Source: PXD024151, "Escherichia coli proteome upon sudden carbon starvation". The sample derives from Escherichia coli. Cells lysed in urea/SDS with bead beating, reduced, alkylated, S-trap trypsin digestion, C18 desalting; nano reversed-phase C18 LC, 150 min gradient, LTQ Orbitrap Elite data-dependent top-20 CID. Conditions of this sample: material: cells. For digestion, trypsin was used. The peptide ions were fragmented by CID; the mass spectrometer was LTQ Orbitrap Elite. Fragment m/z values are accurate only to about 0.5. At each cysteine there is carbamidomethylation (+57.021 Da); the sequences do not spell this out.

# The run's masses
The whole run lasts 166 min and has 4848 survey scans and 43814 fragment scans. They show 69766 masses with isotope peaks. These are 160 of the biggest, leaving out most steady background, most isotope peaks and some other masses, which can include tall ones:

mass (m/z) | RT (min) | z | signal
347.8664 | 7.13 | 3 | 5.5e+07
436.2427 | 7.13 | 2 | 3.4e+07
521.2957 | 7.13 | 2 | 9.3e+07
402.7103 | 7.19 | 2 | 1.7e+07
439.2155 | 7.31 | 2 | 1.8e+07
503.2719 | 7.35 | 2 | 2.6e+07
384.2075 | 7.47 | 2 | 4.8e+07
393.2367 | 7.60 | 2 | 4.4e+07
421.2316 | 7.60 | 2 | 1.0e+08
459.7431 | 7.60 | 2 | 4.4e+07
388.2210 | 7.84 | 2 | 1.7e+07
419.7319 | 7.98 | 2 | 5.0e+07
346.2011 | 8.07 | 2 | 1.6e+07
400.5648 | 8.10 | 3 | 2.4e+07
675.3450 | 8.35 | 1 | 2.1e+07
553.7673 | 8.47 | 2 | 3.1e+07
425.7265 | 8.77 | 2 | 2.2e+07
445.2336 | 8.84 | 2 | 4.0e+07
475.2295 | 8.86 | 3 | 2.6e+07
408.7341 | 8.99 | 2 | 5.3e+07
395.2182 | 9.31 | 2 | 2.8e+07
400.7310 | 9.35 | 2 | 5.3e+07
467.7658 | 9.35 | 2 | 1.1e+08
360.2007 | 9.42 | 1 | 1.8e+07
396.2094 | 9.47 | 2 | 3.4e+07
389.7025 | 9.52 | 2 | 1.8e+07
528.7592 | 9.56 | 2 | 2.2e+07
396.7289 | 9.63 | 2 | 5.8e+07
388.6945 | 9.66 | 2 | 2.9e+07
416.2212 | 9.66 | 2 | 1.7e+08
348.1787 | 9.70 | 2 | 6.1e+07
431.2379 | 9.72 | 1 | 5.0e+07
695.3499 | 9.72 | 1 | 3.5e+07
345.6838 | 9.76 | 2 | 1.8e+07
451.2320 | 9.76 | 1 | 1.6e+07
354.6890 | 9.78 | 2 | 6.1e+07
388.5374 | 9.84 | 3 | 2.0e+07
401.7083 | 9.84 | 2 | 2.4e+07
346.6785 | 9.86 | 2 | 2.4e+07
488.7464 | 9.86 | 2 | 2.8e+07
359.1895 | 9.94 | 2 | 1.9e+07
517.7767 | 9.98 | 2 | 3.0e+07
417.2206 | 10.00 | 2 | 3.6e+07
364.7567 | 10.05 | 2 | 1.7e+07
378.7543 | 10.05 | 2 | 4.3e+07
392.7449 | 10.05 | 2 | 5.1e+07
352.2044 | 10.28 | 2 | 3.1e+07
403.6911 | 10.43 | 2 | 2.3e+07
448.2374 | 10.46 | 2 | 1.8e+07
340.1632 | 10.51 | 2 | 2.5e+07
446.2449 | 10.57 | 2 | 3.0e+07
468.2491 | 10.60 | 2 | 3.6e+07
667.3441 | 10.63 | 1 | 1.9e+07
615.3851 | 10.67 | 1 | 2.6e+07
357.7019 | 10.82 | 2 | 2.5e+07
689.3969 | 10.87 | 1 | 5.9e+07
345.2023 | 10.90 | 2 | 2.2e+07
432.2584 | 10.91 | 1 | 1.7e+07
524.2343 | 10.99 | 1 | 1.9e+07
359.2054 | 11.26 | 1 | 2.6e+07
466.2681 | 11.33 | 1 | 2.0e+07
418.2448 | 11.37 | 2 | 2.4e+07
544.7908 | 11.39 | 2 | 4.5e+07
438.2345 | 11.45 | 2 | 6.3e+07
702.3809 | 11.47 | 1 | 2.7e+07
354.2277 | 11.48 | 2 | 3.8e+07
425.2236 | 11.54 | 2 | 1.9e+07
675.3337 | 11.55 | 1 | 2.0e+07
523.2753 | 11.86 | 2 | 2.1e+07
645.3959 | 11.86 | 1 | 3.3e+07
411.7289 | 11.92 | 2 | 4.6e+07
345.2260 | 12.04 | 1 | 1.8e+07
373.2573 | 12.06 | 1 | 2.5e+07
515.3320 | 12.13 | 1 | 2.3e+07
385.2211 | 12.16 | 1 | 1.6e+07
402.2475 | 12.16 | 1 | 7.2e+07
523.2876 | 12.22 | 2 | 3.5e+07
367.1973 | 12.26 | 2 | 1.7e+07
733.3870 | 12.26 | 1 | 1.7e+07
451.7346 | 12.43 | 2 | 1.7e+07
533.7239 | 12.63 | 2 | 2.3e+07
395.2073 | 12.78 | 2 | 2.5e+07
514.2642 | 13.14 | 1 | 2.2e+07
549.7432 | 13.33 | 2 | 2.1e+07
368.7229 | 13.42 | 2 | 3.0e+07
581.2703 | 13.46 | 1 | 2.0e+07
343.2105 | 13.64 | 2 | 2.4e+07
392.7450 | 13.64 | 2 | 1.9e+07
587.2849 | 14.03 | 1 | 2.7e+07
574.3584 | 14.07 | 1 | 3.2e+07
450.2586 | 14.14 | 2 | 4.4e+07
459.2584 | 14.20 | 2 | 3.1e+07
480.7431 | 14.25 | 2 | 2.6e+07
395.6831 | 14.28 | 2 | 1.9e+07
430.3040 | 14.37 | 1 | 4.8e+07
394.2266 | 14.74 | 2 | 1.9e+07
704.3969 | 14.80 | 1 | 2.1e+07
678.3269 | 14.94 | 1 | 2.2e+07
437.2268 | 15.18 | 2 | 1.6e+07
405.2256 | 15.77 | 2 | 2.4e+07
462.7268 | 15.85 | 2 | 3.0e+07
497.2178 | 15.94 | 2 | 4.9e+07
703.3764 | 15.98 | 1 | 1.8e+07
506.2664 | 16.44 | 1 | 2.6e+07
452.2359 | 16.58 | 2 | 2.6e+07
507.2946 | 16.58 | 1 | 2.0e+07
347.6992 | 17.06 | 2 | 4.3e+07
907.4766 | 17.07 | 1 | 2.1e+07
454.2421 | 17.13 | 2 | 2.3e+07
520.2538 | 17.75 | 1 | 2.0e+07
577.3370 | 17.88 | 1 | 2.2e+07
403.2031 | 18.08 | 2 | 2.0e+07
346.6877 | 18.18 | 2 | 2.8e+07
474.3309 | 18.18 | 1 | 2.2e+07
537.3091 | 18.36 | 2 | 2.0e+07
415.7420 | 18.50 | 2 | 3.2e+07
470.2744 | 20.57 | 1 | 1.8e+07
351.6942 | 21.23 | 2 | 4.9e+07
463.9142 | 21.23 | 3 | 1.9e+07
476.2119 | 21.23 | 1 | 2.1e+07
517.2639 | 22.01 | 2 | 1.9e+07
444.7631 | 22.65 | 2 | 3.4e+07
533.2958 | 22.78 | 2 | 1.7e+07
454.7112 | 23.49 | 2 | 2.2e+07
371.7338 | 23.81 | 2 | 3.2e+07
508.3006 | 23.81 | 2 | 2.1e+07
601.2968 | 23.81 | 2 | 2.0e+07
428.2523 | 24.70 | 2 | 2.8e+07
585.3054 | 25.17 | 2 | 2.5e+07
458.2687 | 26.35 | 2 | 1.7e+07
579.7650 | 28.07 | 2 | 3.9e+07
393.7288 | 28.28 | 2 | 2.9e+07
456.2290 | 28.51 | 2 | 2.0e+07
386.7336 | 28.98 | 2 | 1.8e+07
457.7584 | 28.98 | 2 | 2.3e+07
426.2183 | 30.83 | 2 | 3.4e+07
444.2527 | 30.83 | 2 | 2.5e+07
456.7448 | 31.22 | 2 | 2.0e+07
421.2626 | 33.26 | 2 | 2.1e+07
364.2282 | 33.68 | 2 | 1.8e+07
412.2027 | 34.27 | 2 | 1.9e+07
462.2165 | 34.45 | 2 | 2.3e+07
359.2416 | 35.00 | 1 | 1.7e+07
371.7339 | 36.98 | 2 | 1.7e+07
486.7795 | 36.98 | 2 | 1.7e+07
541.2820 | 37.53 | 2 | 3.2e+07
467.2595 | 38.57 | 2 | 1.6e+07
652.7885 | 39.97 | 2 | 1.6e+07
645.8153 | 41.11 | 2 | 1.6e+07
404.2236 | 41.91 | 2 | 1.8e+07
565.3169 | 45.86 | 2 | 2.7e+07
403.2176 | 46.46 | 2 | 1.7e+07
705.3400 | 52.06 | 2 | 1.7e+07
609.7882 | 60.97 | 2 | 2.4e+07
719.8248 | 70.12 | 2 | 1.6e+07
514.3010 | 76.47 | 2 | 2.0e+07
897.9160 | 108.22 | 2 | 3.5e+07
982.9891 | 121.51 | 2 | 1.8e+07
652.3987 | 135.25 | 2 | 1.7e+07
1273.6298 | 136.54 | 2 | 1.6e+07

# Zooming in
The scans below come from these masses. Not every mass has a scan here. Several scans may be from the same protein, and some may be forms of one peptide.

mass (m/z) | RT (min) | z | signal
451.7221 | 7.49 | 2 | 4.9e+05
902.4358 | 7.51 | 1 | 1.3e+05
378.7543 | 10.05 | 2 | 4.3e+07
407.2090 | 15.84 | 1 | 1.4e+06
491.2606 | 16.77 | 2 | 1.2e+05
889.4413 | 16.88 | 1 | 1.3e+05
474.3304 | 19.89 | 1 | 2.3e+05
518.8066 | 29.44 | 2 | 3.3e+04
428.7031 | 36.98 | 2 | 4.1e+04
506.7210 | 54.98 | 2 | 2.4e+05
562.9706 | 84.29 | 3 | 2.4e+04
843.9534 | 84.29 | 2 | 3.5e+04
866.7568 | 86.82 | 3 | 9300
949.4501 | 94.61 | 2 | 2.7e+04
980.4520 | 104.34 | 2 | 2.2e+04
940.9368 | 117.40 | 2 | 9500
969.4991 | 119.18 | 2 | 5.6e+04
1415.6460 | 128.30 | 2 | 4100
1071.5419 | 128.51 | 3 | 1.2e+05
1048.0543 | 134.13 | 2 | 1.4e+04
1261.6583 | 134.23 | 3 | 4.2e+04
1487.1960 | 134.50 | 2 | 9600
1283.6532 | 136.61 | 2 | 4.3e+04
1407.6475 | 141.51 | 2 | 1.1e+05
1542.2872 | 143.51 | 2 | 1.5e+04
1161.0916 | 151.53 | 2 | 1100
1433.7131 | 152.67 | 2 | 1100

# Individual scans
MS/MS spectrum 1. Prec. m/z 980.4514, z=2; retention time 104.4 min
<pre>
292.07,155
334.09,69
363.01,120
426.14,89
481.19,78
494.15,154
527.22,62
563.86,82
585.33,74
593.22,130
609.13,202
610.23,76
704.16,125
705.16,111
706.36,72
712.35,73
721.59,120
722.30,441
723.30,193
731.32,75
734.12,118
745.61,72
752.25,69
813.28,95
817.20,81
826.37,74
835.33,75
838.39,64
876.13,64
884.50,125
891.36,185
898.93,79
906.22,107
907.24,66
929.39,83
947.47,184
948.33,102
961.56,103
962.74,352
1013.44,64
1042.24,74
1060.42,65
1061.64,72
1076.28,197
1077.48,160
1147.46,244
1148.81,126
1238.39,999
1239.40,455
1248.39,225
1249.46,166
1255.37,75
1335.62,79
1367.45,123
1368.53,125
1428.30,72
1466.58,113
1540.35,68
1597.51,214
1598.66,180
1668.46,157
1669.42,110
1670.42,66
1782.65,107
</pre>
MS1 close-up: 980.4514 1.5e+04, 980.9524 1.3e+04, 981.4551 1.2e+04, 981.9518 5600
Peak annotations: y2+ +LC = 292.07, y3+ +A = 363.01, y4+ +M = 494.15, y6+ +SM = 712.35, y7+ +T = 813.28, y9+ +EA = 1013.44, y11+ +PQ = 1238.39, y12+ +E = 1367.45, b5+ = 593.22, b6+ +E = 722.30, b8+ +PQ = 947.47, b9+ +E = 1076.28, b10+ +A = 1147.46, b11+ +T = 1248.39, b12+ +S = 1335.62, b13+ +M = 1466.58, b14+ +M = 1597.51, b16++ +AL = 891.36, b6-H2O+ = 704.16, b8-H2O+ = 929.39, b6+ 13C = 723.30, b8+ 13C = 948.33, y11+ 13C = 1239.40, b11+ 13C = 1249.46, y12+ 13C = 1368.53, b14+ 13C = 1598.66
First choice: LKTSYEPQEATSMMALC [99%]
From: Protease HtpX (htpX, P23894)

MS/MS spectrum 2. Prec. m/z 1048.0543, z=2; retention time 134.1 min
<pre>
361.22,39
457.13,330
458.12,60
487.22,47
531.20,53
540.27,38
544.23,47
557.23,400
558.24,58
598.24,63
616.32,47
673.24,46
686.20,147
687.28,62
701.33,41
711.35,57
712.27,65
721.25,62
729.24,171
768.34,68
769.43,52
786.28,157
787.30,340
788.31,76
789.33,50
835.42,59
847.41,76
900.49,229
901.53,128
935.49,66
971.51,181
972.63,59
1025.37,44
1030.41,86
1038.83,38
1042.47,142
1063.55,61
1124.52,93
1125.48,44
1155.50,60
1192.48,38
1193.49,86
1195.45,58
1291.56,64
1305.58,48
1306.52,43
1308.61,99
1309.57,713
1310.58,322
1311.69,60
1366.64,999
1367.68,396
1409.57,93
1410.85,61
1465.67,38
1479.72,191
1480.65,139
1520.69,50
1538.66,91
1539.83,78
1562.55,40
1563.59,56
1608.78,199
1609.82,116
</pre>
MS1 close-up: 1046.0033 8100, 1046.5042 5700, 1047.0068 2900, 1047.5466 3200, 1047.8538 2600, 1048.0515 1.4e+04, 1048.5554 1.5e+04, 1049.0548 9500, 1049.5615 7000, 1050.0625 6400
Peak annotations: y3+ +GER = 361.22, y5+ +PV = 557.23, y6+ +E = 686.20, y7+ +T = 787.30, y8+ +L = 900.49, y9+ +A = 971.51, y10+ +A = 1042.47, y11+ +L = 1155.50, y13+ +PG = 1309.57, y14+ +G = 1366.64, y15+ +I = 1479.72, y16+ +E = 1608.78, b5+ = 487.22, b6+ +E = 616.32, b7+ +I = 729.24, b8+ +G = 786.28, b12+ = 1124.52, b14+ +AL = 1308.61, b15+ +T = 1409.57, b16+ +E = 1538.66, y5-NH3+ = 540.27, b7-H2O+ = 711.35, b7-NH3+ = 712.27, b8-H2O+ = 768.34, b16-H2O+ = 1520.69, a7+ = 701.33, y5+ 13C = 558.24, y6+ 13C = 687.28, y7+ 13C = 788.31, y8+ 13C = 901.53, y9+ 13C = 972.63, b12+ 13C = 1125.48, y13+ 13C = 1310.58, y14+ 13C = 1367.68, y15+ 13C = 1480.65, b16+ 13C = 1539.83, y16+ 13C = 1609.82
First choice: GQAMVEIGPGLAALTEPVGER [99%]
From: Ribosomal RNA small subunit methyltransferase A (rsmA, P06992)

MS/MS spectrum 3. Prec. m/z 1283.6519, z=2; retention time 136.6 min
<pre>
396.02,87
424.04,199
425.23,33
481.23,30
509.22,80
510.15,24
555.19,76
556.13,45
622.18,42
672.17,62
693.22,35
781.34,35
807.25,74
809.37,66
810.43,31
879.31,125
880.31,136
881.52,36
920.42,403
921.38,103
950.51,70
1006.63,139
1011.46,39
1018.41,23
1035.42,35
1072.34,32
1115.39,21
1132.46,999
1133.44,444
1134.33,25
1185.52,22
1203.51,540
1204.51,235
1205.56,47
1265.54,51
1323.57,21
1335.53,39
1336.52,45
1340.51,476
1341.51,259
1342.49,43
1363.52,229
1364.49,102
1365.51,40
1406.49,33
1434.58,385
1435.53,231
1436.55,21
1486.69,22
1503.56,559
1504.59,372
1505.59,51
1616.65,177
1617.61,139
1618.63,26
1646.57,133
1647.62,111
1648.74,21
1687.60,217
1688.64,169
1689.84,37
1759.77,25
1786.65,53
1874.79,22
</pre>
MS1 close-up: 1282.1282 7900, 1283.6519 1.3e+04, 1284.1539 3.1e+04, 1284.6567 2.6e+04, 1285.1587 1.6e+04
Peak annotations: y6+ = 622.18, y7+ +A = 693.22, y8+ +N = 807.25, y9+ +I = 920.42, y11+ +PD = 1132.46, y12+ +A = 1203.51, y13+ +H = 1340.51, y14+ +Y = 1503.56, y15+ +I = 1616.65, y16+ +A = 1687.60, y17+ +V = 1786.65, y19++ +PQ = 1006.63, b5+ = 424.04, b6+ +M = 555.19, b9+ +PQV = 879.31, b10+ +A = 950.51, b13+ +IYH = 1363.52, b14+ +A = 1434.58, b16+ +PD = 1646.57, b17+ +I = 1759.77, b17++ = 880.31, y10-NH3+ = 1018.41, y11-NH3+ = 1115.39, y12-H2O+ = 1185.52, y13-NH3+ = 1323.57, y14-NH3+ = 1486.69, a5+ = 396.02, a13+ = 1335.53, a14+ = 1406.49, b5+ 13C = 425.23, y9+ 13C = 921.38, y11+ 13C = 1133.44, y12+ 13C = 1204.51, y13+ 13C = 1341.51, b13+ 13C = 1364.49, b14+ 13C = 1435.53, y14+ 13C = 1504.59, y15+ 13C = 1617.61, b16+ 13C = 1647.62, y16+ 13C = 1688.64
First choice: (pyro)-QAGIAMPQVAIYHAPDINAFATGAR [99%]
From: Protease HtpX (htpX, P23894)

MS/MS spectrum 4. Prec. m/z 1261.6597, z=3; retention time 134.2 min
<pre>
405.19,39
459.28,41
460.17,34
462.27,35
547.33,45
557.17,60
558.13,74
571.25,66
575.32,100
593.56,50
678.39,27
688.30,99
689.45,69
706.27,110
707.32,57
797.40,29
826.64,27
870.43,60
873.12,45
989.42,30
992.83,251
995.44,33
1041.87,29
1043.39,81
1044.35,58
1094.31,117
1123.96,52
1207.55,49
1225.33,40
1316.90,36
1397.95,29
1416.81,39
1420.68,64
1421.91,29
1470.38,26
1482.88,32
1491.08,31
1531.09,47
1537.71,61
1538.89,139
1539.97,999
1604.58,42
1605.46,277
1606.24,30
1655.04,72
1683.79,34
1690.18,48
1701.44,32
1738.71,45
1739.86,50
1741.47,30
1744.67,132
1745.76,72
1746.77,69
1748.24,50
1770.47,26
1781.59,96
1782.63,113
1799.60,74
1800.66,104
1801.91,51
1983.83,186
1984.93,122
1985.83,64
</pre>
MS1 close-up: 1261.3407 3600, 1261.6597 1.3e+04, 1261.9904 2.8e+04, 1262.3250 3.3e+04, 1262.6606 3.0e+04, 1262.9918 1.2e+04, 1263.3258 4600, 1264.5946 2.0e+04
Peak annotations: y5+ = 571.25, y10+ = 1043.39, y13+ +TLY = 1420.68, y17+ = 1744.67, y17++ = 873.12, y20+ +PAA = 1983.83, y20++ = 992.83, y21++ +V = 1041.87, y27++ = 1397.95, y30++ +PGE = 1538.89, y31++ +M = 1604.58, b3+ +QYI = 405.19, b5+ +AV = 575.32, b6+ +M = 706.27, b9+ +PGE = 989.42, b14+ = 1537.71, b16+ +YV = 1799.60, b4-NH3+ = 459.28, b5-H2O+ = 557.17, b5-NH3+ = 558.13, b6-H2O+ = 688.30, b15-NH3+ = 1683.79, b16-H2O+ = 1781.59, b6+ 13C = 707.32, y10+ 13C = 1044.35, y17+ 13C = 1745.76, b16-H2O+ 13C = 1782.63, y20+ 13C = 1984.93
First choice: QYIAVMPGEYQGTVYVPAAPGGITLYGTGEKPIDVK [90%]
From: Putative acyl-CoA thioester hydrolase YbhC (ybhC, P46130)

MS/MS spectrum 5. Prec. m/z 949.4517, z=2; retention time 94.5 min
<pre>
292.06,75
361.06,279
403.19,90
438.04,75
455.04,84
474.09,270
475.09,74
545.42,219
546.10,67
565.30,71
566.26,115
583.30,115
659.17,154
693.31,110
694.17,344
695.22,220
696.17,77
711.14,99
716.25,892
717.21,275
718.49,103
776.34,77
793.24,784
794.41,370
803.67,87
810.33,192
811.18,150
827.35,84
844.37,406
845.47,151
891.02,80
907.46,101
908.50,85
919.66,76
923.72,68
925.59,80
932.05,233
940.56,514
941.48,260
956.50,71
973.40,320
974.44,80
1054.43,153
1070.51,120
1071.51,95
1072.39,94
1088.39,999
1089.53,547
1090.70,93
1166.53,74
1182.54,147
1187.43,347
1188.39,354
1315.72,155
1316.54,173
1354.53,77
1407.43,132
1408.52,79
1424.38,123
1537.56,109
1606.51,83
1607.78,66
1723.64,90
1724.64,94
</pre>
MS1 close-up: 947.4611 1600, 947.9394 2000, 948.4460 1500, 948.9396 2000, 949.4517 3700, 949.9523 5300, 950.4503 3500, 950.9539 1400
Peak annotations: y2+ +WR = 361.06, y3+ +L = 474.09, y4+ +A = 545.42, y5+ +N = 659.17, y6+ +G = 716.25, y7+ +Q = 844.37, y8+ +E = 973.40, y9+ +D = 1088.39, y10+ +V = 1187.43, y11+ +Q = 1315.72, y13+ +YQ = 1606.51, y13++ = 803.67, b2+ +QY = 292.06, b3+ +Y = 455.04, b4+ +Q = 583.30, b5+ +Q = 711.14, b6+ +V = 810.33, b8+ +DE = 1054.43, b9+ +Q = 1182.54, b12+ +GNA = 1424.38, b13+ +L = 1537.56, b14+ +W = 1723.64, y7-NH3+ = 827.35, y8-NH3+ = 956.50, y9-H2O+ = 1070.51, b3-NH3+ = 438.04, b4-H2O+ = 565.30, b4-NH3+ = 566.26, b5-H2O+ = 693.31, b5-NH3+ = 694.17, b6-NH3+ = 793.24, b7-H2O+ = 907.46, b12-NH3+ = 1407.43, precursor-H2O++ = 940.56, y3+ 13C = 475.09, y6+ 13C = 717.21, b6-NH3+ 13C = 794.41, y7+ 13C = 845.47, y8+ 13C = 974.44, y9-H2O+ 13C = 1071.51, y9+ 13C = 1089.53, b12-NH3+ 13C = 1408.52, b14+ 13C = 1724.64
First choice: QYYQQVDEQGNALWR [99%]
From: Oxygen-independent coproporphyrinogen III oxidase (hemN, P32131)

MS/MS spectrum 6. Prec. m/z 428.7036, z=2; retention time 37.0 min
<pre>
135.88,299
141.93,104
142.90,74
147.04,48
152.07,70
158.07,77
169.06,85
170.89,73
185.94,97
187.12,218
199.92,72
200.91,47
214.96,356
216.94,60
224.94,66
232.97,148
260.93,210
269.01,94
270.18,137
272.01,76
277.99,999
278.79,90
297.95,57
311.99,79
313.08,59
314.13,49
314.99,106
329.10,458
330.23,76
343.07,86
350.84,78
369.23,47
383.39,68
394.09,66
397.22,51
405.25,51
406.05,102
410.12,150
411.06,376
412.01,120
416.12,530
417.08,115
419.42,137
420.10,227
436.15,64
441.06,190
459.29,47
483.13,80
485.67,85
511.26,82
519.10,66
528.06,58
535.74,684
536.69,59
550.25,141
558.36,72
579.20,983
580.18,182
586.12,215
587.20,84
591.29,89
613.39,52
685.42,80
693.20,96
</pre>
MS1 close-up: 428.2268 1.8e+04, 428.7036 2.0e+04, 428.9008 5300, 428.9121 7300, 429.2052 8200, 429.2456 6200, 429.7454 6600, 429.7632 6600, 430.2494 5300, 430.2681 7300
Peak annotations: y2+ +PR = 272.01, y3+ +G = 329.10, y4+ +S = 416.12, y5+ +Y = 579.20, y6+ +N = 693.20, b2+ +YN = 277.99, b3+ +Y = 441.06, b4+ +S = 528.06, y1-NH3+ = 158.07, y3-NH3+ = 311.99, b2-NH3+ = 260.93, y4+ 13C = 417.08, y5+ 13C = 580.18
First choice: YNYSGPR [99%]
From: Oxygen-independent coproporphyrinogen III oxidase (hemN, P32131)

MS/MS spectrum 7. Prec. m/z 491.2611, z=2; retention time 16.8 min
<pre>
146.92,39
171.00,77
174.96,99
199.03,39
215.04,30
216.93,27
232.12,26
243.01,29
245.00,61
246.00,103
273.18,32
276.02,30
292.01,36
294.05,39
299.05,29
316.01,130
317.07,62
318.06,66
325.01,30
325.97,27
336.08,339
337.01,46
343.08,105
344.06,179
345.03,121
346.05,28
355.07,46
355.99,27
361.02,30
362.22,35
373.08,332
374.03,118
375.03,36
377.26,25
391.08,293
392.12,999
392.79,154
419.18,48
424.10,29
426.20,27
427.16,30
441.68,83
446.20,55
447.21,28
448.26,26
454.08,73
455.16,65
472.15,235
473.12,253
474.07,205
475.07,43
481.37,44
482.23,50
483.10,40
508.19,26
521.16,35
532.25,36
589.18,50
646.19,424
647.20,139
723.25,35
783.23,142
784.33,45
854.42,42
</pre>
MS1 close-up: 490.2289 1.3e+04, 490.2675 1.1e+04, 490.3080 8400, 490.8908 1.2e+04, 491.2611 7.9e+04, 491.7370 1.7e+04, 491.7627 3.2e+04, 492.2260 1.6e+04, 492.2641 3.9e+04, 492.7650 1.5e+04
Peak annotations: y1+ +R = 174.96, y2+ +G = 232.12, y5+ +DEL = 589.18, y6+ +G = 646.19, y7+ +H = 783.23, y7++ = 392.12, y8++ +V = 441.68, b2+ +VV = 199.03, b3+ +H = 336.08, b5+ +GD = 508.19, y2-NH3+ = 215.04, b3-H2O+ = 318.06, a2+ = 171.00, y6+ 13C = 647.20, y7+ 13C = 784.33
First choice: VVHGDELGR [99%]
From: Bifunctional riboflavin kinase/FMN adenylyltransferase (ribF, P0AG42)

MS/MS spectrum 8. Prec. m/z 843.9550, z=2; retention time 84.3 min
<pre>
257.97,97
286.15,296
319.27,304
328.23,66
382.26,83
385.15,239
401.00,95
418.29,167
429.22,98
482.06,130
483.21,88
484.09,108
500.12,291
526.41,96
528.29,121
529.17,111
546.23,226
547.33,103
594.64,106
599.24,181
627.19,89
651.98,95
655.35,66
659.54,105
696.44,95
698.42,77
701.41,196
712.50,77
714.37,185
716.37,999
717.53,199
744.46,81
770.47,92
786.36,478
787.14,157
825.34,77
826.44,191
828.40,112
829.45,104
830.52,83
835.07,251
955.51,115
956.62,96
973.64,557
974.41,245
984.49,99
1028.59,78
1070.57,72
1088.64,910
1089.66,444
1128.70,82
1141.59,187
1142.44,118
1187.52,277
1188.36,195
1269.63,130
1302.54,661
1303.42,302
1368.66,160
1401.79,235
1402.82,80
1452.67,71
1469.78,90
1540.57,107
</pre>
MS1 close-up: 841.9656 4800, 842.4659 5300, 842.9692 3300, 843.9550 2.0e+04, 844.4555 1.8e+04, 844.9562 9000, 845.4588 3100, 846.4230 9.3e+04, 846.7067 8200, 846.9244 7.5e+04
Peak annotations: y3+ +TAK = 319.27, y4+ +V = 418.29, y5+ +Q = 546.23, y6+ +I = 659.54, y7+ +G = 716.37, y9+ +EK = 973.64, y10+ +D = 1088.64, y11+ +V = 1187.52, y11++ = 594.64, y12+ +D = 1302.54, y12++ = 651.98, y13+ +V = 1401.79, y13++ = 701.41, y15++ +GL = 786.36, b3+ +DGL = 286.15, b4+ +V = 385.15, b5+ +D = 500.12, b6+ +V = 599.24, b7+ +D = 714.37, b10+ +EKG = 1028.59, b11+ +I = 1141.59, b12+ +Q = 1269.63, b13+ +V = 1368.66, b14+ +T = 1469.78, y5-H2O+ = 528.29, y7-H2O+ = 698.42, y9-H2O+ = 955.51, y10-H2O+ = 1070.57, b5-H2O+ = 482.06, b7-H2O+ = 696.44, b8-H2O+ = 825.34, b14-NH3+ = 1452.67, a3+ = 257.97, precursor-H2O++ = 835.07, y5+ 13C = 547.33, y7+ 13C = 717.53, y10+ 13C = 1089.66, b11+ 13C = 1142.44, y11+ 13C = 1188.36, y12+ 13C = 1303.42, y13+ 13C = 1402.82
First choice: DGLVDVDEKGIQVTAK [99%]
From: Oxygen-independent coproporphyrinogen III oxidase (hemN, P32131)

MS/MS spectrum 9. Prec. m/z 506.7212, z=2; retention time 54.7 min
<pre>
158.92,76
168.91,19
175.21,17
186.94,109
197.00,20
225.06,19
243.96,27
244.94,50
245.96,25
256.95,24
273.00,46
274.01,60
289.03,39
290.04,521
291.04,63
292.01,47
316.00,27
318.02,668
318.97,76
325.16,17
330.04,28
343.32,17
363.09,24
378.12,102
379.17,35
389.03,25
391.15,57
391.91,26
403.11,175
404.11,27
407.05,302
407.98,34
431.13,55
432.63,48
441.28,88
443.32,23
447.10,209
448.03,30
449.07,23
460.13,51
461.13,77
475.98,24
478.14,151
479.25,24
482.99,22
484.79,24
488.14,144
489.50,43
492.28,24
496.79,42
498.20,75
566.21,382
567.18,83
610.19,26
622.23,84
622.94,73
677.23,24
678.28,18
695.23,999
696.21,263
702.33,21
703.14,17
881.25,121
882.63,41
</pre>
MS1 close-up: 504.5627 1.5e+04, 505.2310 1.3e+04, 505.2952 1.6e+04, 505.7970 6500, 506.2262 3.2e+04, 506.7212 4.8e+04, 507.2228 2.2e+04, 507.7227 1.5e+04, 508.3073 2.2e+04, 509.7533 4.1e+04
Peak annotations: y2+ +NR = 289.03, y3+ +N = 403.11, y4+ +Y = 566.21, y5+ +E = 695.23, y6+ +W = 881.25, y6++ = 441.28, b2+ +MW = 318.02, b3+ +E = 447.10, b4+ +Y = 610.19, y5-H2O+ = 677.23, a2+ = 290.04, imm. W = 158.92, y3+ 13C = 404.11, b3+ 13C = 448.03, y4+ 13C = 567.18, y5+ 13C = 696.21
First choice: MWEYNNR [99%]
From: Putative acyl-CoA thioester hydrolase YbhC (ybhC, P46130)

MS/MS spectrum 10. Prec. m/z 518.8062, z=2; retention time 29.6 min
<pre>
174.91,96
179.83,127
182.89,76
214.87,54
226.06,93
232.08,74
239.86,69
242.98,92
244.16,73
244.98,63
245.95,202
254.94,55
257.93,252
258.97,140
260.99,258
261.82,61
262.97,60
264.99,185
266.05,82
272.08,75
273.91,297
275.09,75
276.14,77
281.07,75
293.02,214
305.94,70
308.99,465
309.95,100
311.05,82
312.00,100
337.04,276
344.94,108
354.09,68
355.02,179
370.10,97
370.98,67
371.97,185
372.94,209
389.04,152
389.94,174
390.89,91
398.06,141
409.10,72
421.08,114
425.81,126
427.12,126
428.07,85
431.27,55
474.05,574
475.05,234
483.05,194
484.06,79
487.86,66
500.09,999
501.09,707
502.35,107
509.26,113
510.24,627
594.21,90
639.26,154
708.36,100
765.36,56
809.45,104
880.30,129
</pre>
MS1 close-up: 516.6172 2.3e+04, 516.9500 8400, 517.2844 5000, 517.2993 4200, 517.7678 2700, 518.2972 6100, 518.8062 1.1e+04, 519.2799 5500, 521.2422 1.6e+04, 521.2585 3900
Peak annotations: y1+ +R = 174.91, y2+ +P = 272.08, y6+ = 639.26, y8+ +GL = 809.45, y9+ +A = 880.30, b4+ = 398.06, b6+ +PV = 594.21, b7+ +N = 708.36, b8+ +G = 765.36, y2-NH3+ = 254.94, y3-NH3+ = 312.00, a4+ = 370.10
First choice: RAGLPVNGPR [99%]
From: 3-dehydroquinate synthase (aroB, Q8X824)

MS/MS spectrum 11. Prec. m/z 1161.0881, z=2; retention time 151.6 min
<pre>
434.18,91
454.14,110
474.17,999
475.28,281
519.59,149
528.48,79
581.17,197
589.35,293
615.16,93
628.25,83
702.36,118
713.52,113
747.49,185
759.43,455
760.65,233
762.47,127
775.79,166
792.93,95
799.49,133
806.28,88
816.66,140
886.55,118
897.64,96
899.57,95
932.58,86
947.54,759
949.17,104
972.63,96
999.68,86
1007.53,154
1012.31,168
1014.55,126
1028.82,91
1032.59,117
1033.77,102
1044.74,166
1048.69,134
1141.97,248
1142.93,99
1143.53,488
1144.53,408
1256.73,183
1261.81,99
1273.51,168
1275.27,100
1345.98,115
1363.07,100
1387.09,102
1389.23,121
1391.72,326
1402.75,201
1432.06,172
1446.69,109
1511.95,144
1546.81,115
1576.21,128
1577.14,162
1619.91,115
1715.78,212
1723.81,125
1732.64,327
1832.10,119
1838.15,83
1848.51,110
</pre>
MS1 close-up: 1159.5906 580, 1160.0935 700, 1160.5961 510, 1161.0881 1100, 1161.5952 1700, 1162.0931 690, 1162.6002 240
Peak annotations: y4+ = 474.17, y5+ +D = 589.35, y6+ +I = 702.36, y7+ +G = 759.43, y9+ +GM = 947.54, y10+ +T = 1048.69, b9+ = 932.58, b16+ = 1619.91, b17+ +I = 1732.64, b10-NH3+ = 1044.74, b12-NH3+ = 1256.73, b17-NH3+ = 1715.78, b11-NH3+ or y11-H2O+ = 1143.53, y4+ 13C = 475.28
First choice: NSLGNLFSVEVLTGMGIDPAMR [90%]
From: Ribosomal RNA small subunit methyltransferase A (rsmA, P06992)

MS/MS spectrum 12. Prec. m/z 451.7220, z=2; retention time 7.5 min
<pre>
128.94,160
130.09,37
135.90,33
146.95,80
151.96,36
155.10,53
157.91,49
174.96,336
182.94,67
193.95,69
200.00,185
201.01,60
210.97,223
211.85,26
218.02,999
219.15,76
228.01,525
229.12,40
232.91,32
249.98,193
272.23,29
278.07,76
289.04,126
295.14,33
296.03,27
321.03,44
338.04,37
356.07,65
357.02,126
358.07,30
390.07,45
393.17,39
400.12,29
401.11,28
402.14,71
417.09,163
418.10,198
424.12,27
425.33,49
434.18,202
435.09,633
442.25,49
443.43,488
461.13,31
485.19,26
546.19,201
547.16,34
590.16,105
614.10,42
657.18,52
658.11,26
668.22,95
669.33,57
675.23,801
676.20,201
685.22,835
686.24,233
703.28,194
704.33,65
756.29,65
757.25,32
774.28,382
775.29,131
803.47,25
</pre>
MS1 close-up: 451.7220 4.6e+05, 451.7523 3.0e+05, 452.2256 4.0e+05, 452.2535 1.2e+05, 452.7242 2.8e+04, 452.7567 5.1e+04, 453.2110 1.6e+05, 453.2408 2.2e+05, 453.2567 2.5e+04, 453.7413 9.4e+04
Peak annotations: y1+ +R = 174.96, y2+ +N = 289.04, y3+ +E = 418.10, y4+ +Q = 546.19, y5+ +E = 675.23, y5++ = 338.04, b2+ +VQ = 228.01, b3+ +E = 357.02, b4+ +Q = 485.19, b5+ +E = 614.10, y3-H2O+ = 400.12, y5-H2O+ = 657.18, b2-NH3+ = 210.97, a2+ = 200.00, precursor-NH3++ = 443.43, b3+ 13C = 358.07, y4+ 13C = 547.16, y5+ 13C = 676.20
First choice: VQEQENR [99%]
From: GMP reductase (guaC, P60560)

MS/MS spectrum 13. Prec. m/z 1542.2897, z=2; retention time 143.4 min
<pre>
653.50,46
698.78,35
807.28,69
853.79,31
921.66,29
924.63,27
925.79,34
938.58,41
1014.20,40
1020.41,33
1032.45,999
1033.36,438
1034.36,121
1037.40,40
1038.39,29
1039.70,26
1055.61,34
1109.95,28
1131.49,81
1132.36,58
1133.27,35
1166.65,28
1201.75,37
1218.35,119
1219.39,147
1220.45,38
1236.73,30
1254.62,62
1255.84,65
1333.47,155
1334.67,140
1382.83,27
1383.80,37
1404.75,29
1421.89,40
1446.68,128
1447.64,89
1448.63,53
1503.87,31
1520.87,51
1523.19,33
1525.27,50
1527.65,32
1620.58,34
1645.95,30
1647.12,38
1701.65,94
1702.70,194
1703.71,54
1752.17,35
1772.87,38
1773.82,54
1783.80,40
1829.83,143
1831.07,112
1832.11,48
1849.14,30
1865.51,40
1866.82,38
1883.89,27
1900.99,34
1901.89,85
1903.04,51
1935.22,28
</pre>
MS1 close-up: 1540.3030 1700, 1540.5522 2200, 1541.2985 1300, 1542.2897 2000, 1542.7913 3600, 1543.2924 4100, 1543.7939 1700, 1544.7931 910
Peak annotations: y7+ = 807.28, y9+ +PQ = 1032.45, y10+ +V = 1131.49, y11+ +S = 1218.35, y12+ +D = 1333.47, y13+ +L = 1446.68, y16+ +GVV = 1701.65, y17+ +A = 1772.87, y18+ +G = 1829.83, y19+ +A = 1900.99, b11+ = 1055.61, b13+ +QA = 1254.62, y14-H2O+ = 1527.65, y19-NH3+ = 1883.89, b10-H2O+ = 938.58, b12-NH3+ = 1166.65, b13-H2O+ = 1236.73, b17-H2O+ = 1520.87, y9+ 13C = 1033.36, y10+ 13C = 1132.36, y13+ 13C = 1447.64
First choice: SALVENGIATVQAGAGVVLDSVPQSEADETR [90%]
From: Anthranilate synthase component 1 (trpE, P00895)

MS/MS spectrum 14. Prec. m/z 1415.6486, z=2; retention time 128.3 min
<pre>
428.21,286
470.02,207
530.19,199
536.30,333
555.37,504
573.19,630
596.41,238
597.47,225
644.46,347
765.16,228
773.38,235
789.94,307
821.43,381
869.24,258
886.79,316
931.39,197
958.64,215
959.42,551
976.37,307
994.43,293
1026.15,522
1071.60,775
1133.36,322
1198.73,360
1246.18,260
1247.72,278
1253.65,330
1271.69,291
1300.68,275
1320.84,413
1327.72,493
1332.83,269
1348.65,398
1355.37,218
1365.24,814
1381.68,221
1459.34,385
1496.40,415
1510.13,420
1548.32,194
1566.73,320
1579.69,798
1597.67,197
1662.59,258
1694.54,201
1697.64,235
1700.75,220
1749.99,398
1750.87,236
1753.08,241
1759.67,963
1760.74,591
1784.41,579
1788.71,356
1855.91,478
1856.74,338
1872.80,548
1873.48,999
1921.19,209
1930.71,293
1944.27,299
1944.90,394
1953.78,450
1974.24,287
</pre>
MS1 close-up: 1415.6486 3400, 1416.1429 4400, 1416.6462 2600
Peak annotations: y5+ = 573.19, y6+ +A = 644.46, y10+ = 1071.60, y12+ +NY = 1348.65, y14+ +M(ox)A = 1566.73, b4+ = 428.21, b9+ = 976.37, b15+ = 1759.67, b16+ +L = 1872.80, b6-H2O+ = 596.41, b9-NH3+ = 959.42, b15+ 13C = 1760.74
First choice: AENISVAQYCQM(ox)ANYLAENAPLQES [90%]
From: Ribosomal RNA small subunit methyltransferase A (rsmA, P06992)

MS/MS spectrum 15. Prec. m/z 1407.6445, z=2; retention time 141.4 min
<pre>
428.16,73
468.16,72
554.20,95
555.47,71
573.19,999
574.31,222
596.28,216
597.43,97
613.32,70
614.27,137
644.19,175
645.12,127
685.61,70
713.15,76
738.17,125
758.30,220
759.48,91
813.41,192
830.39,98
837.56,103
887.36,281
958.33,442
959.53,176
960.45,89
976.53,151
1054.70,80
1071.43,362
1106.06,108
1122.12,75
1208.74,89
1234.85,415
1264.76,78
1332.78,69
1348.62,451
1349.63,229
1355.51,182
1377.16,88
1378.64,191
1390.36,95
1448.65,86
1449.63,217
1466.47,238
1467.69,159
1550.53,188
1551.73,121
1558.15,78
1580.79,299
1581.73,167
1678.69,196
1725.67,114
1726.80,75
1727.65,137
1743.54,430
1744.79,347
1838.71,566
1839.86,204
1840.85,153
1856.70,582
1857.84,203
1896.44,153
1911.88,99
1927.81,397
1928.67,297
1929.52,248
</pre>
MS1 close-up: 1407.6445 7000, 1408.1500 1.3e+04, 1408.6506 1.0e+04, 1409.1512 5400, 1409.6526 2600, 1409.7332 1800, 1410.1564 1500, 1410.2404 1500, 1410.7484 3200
Compared with scan 14, this peptide measures about 16.01 Da lighter. The peaks in common include scan 14's b4+, b9+, y5+, y6+, y10+ and y12+. Shifted by that mass: scan 14's b15+ to 1743.54, b16+ to 1856.70, y14+ to 1550.53.
Peak annotations: y5+ = 573.19, y6+ +A = 644.19, y7+ +N = 758.30, y8+ +E = 887.36, y9+ +A = 958.33, y10+ +L = 1071.43, y12+ +NY = 1348.62, y14+ +MA = 1550.53, y15+ +Q = 1678.69, y16+ +C = 1838.71, b4+ = 428.16, b6+ +SV = 614.27, b8+ +AQ = 813.41, b9+ +Y = 976.53, b13+ = 1466.47, b15+ +NY = 1743.54, b16+ +L = 1856.70, b17+ +A = 1927.81, b6-H2O+ = 596.28, b13-H2O+ = 1448.65, b13-NH3+ = 1449.63, b15-H2O+ = 1725.67, y5+ 13C = 574.31, b6-H2O+ 13C = 597.43, y7+ 13C = 759.48, y12+ 13C = 1349.63, b15-H2O+ 13C = 1726.80, y16+ 13C = 1839.86, b16+ 13C = 1857.84, b17+ 13C = 1928.67
First choice: AENISVAQYCQMANYLAENAPLQES [99%]
From: Ribosomal RNA small subunit methyltransferase A (rsmA, P06992)

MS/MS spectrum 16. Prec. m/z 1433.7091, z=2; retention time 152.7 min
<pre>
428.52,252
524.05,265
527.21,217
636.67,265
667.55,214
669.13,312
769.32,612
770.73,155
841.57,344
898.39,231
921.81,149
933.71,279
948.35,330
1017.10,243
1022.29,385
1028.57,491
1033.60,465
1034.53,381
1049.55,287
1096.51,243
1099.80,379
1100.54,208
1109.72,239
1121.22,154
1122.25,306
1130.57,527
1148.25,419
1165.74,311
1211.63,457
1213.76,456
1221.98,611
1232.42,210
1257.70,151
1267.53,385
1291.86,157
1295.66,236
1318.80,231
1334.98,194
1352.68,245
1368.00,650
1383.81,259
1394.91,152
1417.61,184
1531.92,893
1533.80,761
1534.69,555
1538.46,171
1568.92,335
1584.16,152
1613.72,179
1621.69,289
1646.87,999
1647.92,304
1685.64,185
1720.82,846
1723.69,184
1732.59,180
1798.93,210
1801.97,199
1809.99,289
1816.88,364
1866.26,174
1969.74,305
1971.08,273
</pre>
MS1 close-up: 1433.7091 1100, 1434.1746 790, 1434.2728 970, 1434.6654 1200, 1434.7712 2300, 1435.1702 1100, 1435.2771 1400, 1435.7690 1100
Peak annotations: no assignments
First choice: not identified

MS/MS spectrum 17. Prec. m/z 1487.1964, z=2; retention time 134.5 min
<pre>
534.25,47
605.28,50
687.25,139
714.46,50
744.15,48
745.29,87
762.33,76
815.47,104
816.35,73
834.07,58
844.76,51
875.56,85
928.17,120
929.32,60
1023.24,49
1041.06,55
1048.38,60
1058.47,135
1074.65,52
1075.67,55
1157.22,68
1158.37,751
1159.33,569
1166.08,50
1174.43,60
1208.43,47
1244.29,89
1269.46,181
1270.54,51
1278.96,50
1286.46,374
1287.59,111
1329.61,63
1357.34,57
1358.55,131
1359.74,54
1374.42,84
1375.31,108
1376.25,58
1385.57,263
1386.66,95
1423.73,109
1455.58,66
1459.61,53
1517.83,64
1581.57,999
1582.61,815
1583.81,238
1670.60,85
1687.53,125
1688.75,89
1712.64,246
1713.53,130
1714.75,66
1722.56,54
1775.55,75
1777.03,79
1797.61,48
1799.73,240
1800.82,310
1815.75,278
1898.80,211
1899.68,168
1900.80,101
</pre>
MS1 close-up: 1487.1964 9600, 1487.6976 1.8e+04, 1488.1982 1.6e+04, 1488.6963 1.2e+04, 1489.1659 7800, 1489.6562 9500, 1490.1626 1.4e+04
Peak annotations: y6+ = 762.33, y10+ = 1158.37, y11+ +Q = 1286.46, y12+ +V = 1385.57, y14+ +PV = 1581.57, y15+ +M = 1712.64, y16+ +S = 1799.73, y17+ +V = 1898.80, y25++ = 1358.55, b11+ = 1174.43, b16+ = 1687.53, b17+ +Q = 1815.75, y11-NH3+ = 1269.46, b6-H2O+ = 687.25, b7-H2O+ = 744.15, b9-H2O+ = 928.17, b11-NH3+ = 1157.22, b12-NH3+ = 1244.29, b13-H2O+ = 1374.42, b13-NH3+ = 1375.31, b16-NH3+ = 1670.60, b17-H2O+ = 1797.61, y10+ 13C = 1159.33, y11-NH3+ 13C = 1270.54, y11+ 13C = 1287.59, b13-NH3+ 13C = 1376.25, y12+ 13C = 1386.66, y14+ 13C = 1582.61, y15+ 13C = 1713.53, y16+ 13C = 1800.82, y17+ 13C = 1899.68
First choice: EEM(ox)NNAGAIEVSMPVVQPADLWQESGR [90%]
From: Proline--tRNA ligase (proS, P16659)

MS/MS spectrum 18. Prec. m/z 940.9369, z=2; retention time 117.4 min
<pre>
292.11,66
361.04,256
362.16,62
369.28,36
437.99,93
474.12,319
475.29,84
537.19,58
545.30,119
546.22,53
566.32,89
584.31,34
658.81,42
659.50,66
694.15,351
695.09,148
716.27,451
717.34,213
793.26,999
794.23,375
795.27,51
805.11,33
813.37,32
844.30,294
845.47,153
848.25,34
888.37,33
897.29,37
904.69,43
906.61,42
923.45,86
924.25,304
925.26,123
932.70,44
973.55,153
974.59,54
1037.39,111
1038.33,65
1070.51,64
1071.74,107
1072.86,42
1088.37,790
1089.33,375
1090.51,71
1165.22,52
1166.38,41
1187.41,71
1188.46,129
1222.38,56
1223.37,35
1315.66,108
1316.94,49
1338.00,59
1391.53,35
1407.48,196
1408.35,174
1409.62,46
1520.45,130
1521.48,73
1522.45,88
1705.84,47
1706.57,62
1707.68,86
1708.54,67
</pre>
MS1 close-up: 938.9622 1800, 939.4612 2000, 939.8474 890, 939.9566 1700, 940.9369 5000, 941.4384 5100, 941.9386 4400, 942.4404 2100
Relative to scan 5, this peptide measures about 17.03 Da lighter. Recurring here: scan 5's y4+, y5+, y6+, y7+, y8+, y9+, y10+ and y11+. Moved by the same mass: scan 5's b3+ to 437.99, b4+ to 566.32, b5+ to 694.15, b6+ to 793.26, b8+ to 1037.39.
Peak annotations: y2+ +WR = 361.04, y3+ +L = 474.12, y4+ +A = 545.30, y5+ +N = 659.50, y6+ +G = 716.27, y7+ +Q = 844.30, y8+ +E = 973.55, y9+ +D = 1088.37, y10+ +V = 1187.41, y11+ +Q = 1315.66, b3+ +(pyro)-QYY = 437.99, b4+ +Q = 566.32, b5+ +Q = 694.15, b6+ +V = 793.26, b8+ +DE = 1037.39, b9+ +Q = 1165.22, b10+ +G = 1222.38, b12+ +NA = 1407.48, b13+ +L = 1520.45, b14+ +W = 1706.57, y9-H2O+ = 1070.51, y2+ 13C = 362.16, y3+ 13C = 475.29, y4+ 13C = 546.22, b5+ 13C = 695.09, y6+ 13C = 717.34, b6+ 13C = 794.23, y7+ 13C = 845.47, y8+ 13C = 974.59, b8+ 13C = 1038.33, y9+ 13C = 1089.33, b9+ 13C = 1166.38, b10+ 13C = 1223.37, b12+ 13C = 1408.35, b13+ 13C = 1521.48
First choice: (pyro)-QYYQQVDEQGNALWR [99%]
From: Oxygen-independent coproporphyrinogen III oxidase (hemN, P32131)

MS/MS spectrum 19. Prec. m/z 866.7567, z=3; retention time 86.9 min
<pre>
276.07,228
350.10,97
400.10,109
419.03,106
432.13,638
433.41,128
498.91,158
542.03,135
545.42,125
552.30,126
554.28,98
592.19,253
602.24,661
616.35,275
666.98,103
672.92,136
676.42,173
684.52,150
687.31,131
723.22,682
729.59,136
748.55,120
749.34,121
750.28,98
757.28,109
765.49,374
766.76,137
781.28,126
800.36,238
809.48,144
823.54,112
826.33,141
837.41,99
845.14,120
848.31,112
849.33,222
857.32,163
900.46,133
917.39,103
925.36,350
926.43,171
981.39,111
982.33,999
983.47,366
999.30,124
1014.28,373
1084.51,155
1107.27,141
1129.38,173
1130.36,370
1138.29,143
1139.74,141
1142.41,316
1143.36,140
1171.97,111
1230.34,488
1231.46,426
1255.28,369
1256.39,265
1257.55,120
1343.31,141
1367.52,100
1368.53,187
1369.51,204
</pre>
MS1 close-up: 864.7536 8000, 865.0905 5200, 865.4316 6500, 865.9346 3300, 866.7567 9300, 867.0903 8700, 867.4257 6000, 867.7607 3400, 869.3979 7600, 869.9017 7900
Peak annotations: y2+ +TR = 276.07, y4+ +GV = 432.13, y6+ +GI = 602.24, y7+ +Y = 765.49, y8+ +C = 925.36, y9+ +G = 982.33, y10+ +M(ox) = 1129.38, y11+ +T = 1230.34, b7+ = 687.31, b11+ = 1142.41, b13+ +IL = 1368.53, b16++ +TM(ox)G = 837.41, b17++ +C = 917.39, b18++ +Y = 999.30, b10+ or y18++ = 1014.28, y8+ 13C = 926.43, y9+ 13C = 983.47, b11+ 13C = 1143.36, y11+ 13C = 1231.46
First choice: ASVQGEDGRNQILTM(ox)GCYGIGVTR [99%]
From: Proline--tRNA ligase (proS, P16659)

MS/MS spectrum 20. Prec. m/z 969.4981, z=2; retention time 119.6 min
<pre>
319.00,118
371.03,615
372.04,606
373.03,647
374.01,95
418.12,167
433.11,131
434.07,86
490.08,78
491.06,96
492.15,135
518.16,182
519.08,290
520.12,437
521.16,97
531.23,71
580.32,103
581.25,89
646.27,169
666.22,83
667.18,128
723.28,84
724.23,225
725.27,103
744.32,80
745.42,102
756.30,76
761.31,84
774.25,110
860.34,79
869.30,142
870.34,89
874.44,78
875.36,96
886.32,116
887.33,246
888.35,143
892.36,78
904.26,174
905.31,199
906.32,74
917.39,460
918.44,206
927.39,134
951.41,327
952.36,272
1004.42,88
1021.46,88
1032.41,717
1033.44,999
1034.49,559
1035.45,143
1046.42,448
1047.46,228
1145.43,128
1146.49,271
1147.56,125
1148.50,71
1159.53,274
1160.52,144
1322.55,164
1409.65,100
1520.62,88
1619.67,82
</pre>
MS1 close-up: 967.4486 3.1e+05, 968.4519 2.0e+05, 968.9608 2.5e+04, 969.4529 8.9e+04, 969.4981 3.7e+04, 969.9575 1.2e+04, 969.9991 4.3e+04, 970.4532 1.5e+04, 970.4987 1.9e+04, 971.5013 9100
Peak annotations: y3+ +SGR = 319.00, y4+ +V = 418.12, y5+ +I = 531.23, y6+ +D = 646.27, y7+ +V = 745.42, y8+ +D = 860.34, y9+ +G = 917.39, y10+ +E = 1046.42, y11+ +I = 1159.53, y11++ = 580.32, y12+ +Y = 1322.55, y13+ +S = 1409.65, b8+ = 892.36, b9+ +E = 1021.46, b14+ = 1520.62, b15+ +V = 1619.67, b7-H2O+ = 761.31, b8-H2O+ = 874.44, b8-NH3+ = 875.36, b9-NH3+ = 1004.42, y9+ 13C = 918.44, y10+ 13C = 1047.46, y11+ 13C = 1160.52
First choice: TLVTNSYIEGDVDIVSGR [99%]
From: Putative acyl-CoA thioester hydrolase YbhC (ybhC, P46130)

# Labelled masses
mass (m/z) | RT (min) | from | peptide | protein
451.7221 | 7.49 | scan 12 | VQEQENR | guaC
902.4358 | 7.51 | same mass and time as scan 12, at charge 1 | VQEQENR | guaC
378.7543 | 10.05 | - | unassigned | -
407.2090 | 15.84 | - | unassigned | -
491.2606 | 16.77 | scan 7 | VVHGDELGR | ribF
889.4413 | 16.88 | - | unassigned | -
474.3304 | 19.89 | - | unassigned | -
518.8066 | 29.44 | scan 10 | RAGLPVNGPR | aroB
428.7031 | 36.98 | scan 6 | YNYSGPR | hemN
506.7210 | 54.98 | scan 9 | MWEYNNR | ybhC
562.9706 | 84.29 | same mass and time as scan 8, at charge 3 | DGLVDVDEKGIQVTAK | hemN
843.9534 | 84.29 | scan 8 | DGLVDVDEKGIQVTAK | hemN
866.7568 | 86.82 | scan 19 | ASVQGEDGRNQILTM(ox)GCYGIGVTR | proS
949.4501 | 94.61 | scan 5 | QYYQQVDEQGNALWR | hemN
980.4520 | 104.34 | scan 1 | LKTSYEPQEATSMMALC | htpX
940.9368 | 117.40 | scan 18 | (pyro)-QYYQQVDEQGNALWR | hemN
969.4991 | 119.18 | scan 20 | TLVTNSYIEGDVDIVSGR | ybhC
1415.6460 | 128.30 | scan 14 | AENISVAQYCQM(ox)ANYLAENAPLQES | rsmA
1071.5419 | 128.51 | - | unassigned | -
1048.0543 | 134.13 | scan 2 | GQAMVEIGPGLAALTEPVGER | rsmA
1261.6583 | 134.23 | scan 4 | QYIAVMPGEYQGTVYVPAAPGGITLYGTGEKPIDVK | ybhC
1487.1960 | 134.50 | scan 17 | EEM(ox)NNAGAIEVSMPVVQPADLWQESGR | proS
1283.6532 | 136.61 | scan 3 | (pyro)-QAGIAMPQVAIYHAPDINAFATGAR | htpX
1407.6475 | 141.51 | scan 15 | AENISVAQYCQMANYLAENAPLQES | rsmA
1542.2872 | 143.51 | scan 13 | SALVENGIATVQAGAGVVLDSVPQSEADETR | trpE
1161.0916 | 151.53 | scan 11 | NSLGNLFSVEVLTGMGIDPAMR | rsmA
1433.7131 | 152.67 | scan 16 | unassigned | -

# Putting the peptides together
- Scans 1 and 3: 2 peptides of Protease HtpX (htpX, P23894). These scans cover residues 88-112 and 245-261 of its 293 residues.
- Scans 2, 11, 14 and 15: 3 peptides of Ribosomal RNA small subunit methyltransferase A (rsmA, P06992). These scans cover residues 38-58 and 227-273 of its 273 residues.
- Scans 4, 9 and 20: 3 peptides of Putative acyl-CoA thioester hydrolase YbhC (ybhC, P46130). These scans cover residues 113-148, 273-290 and 409-415 of its 427 residues.
- Scans 5, 6, 8 and 18: 3 peptides of Oxygen-independent coproporphyrinogen III oxidase (hemN, P32131). These scans cover residues 16-22, 345-359 and 413-428 of its 457 residues.
- Scans 17 and 19: 2 peptides of Proline--tRNA ligase (proS, P16659). These scans cover residues 59-85 and 427-450 of its 572 residues.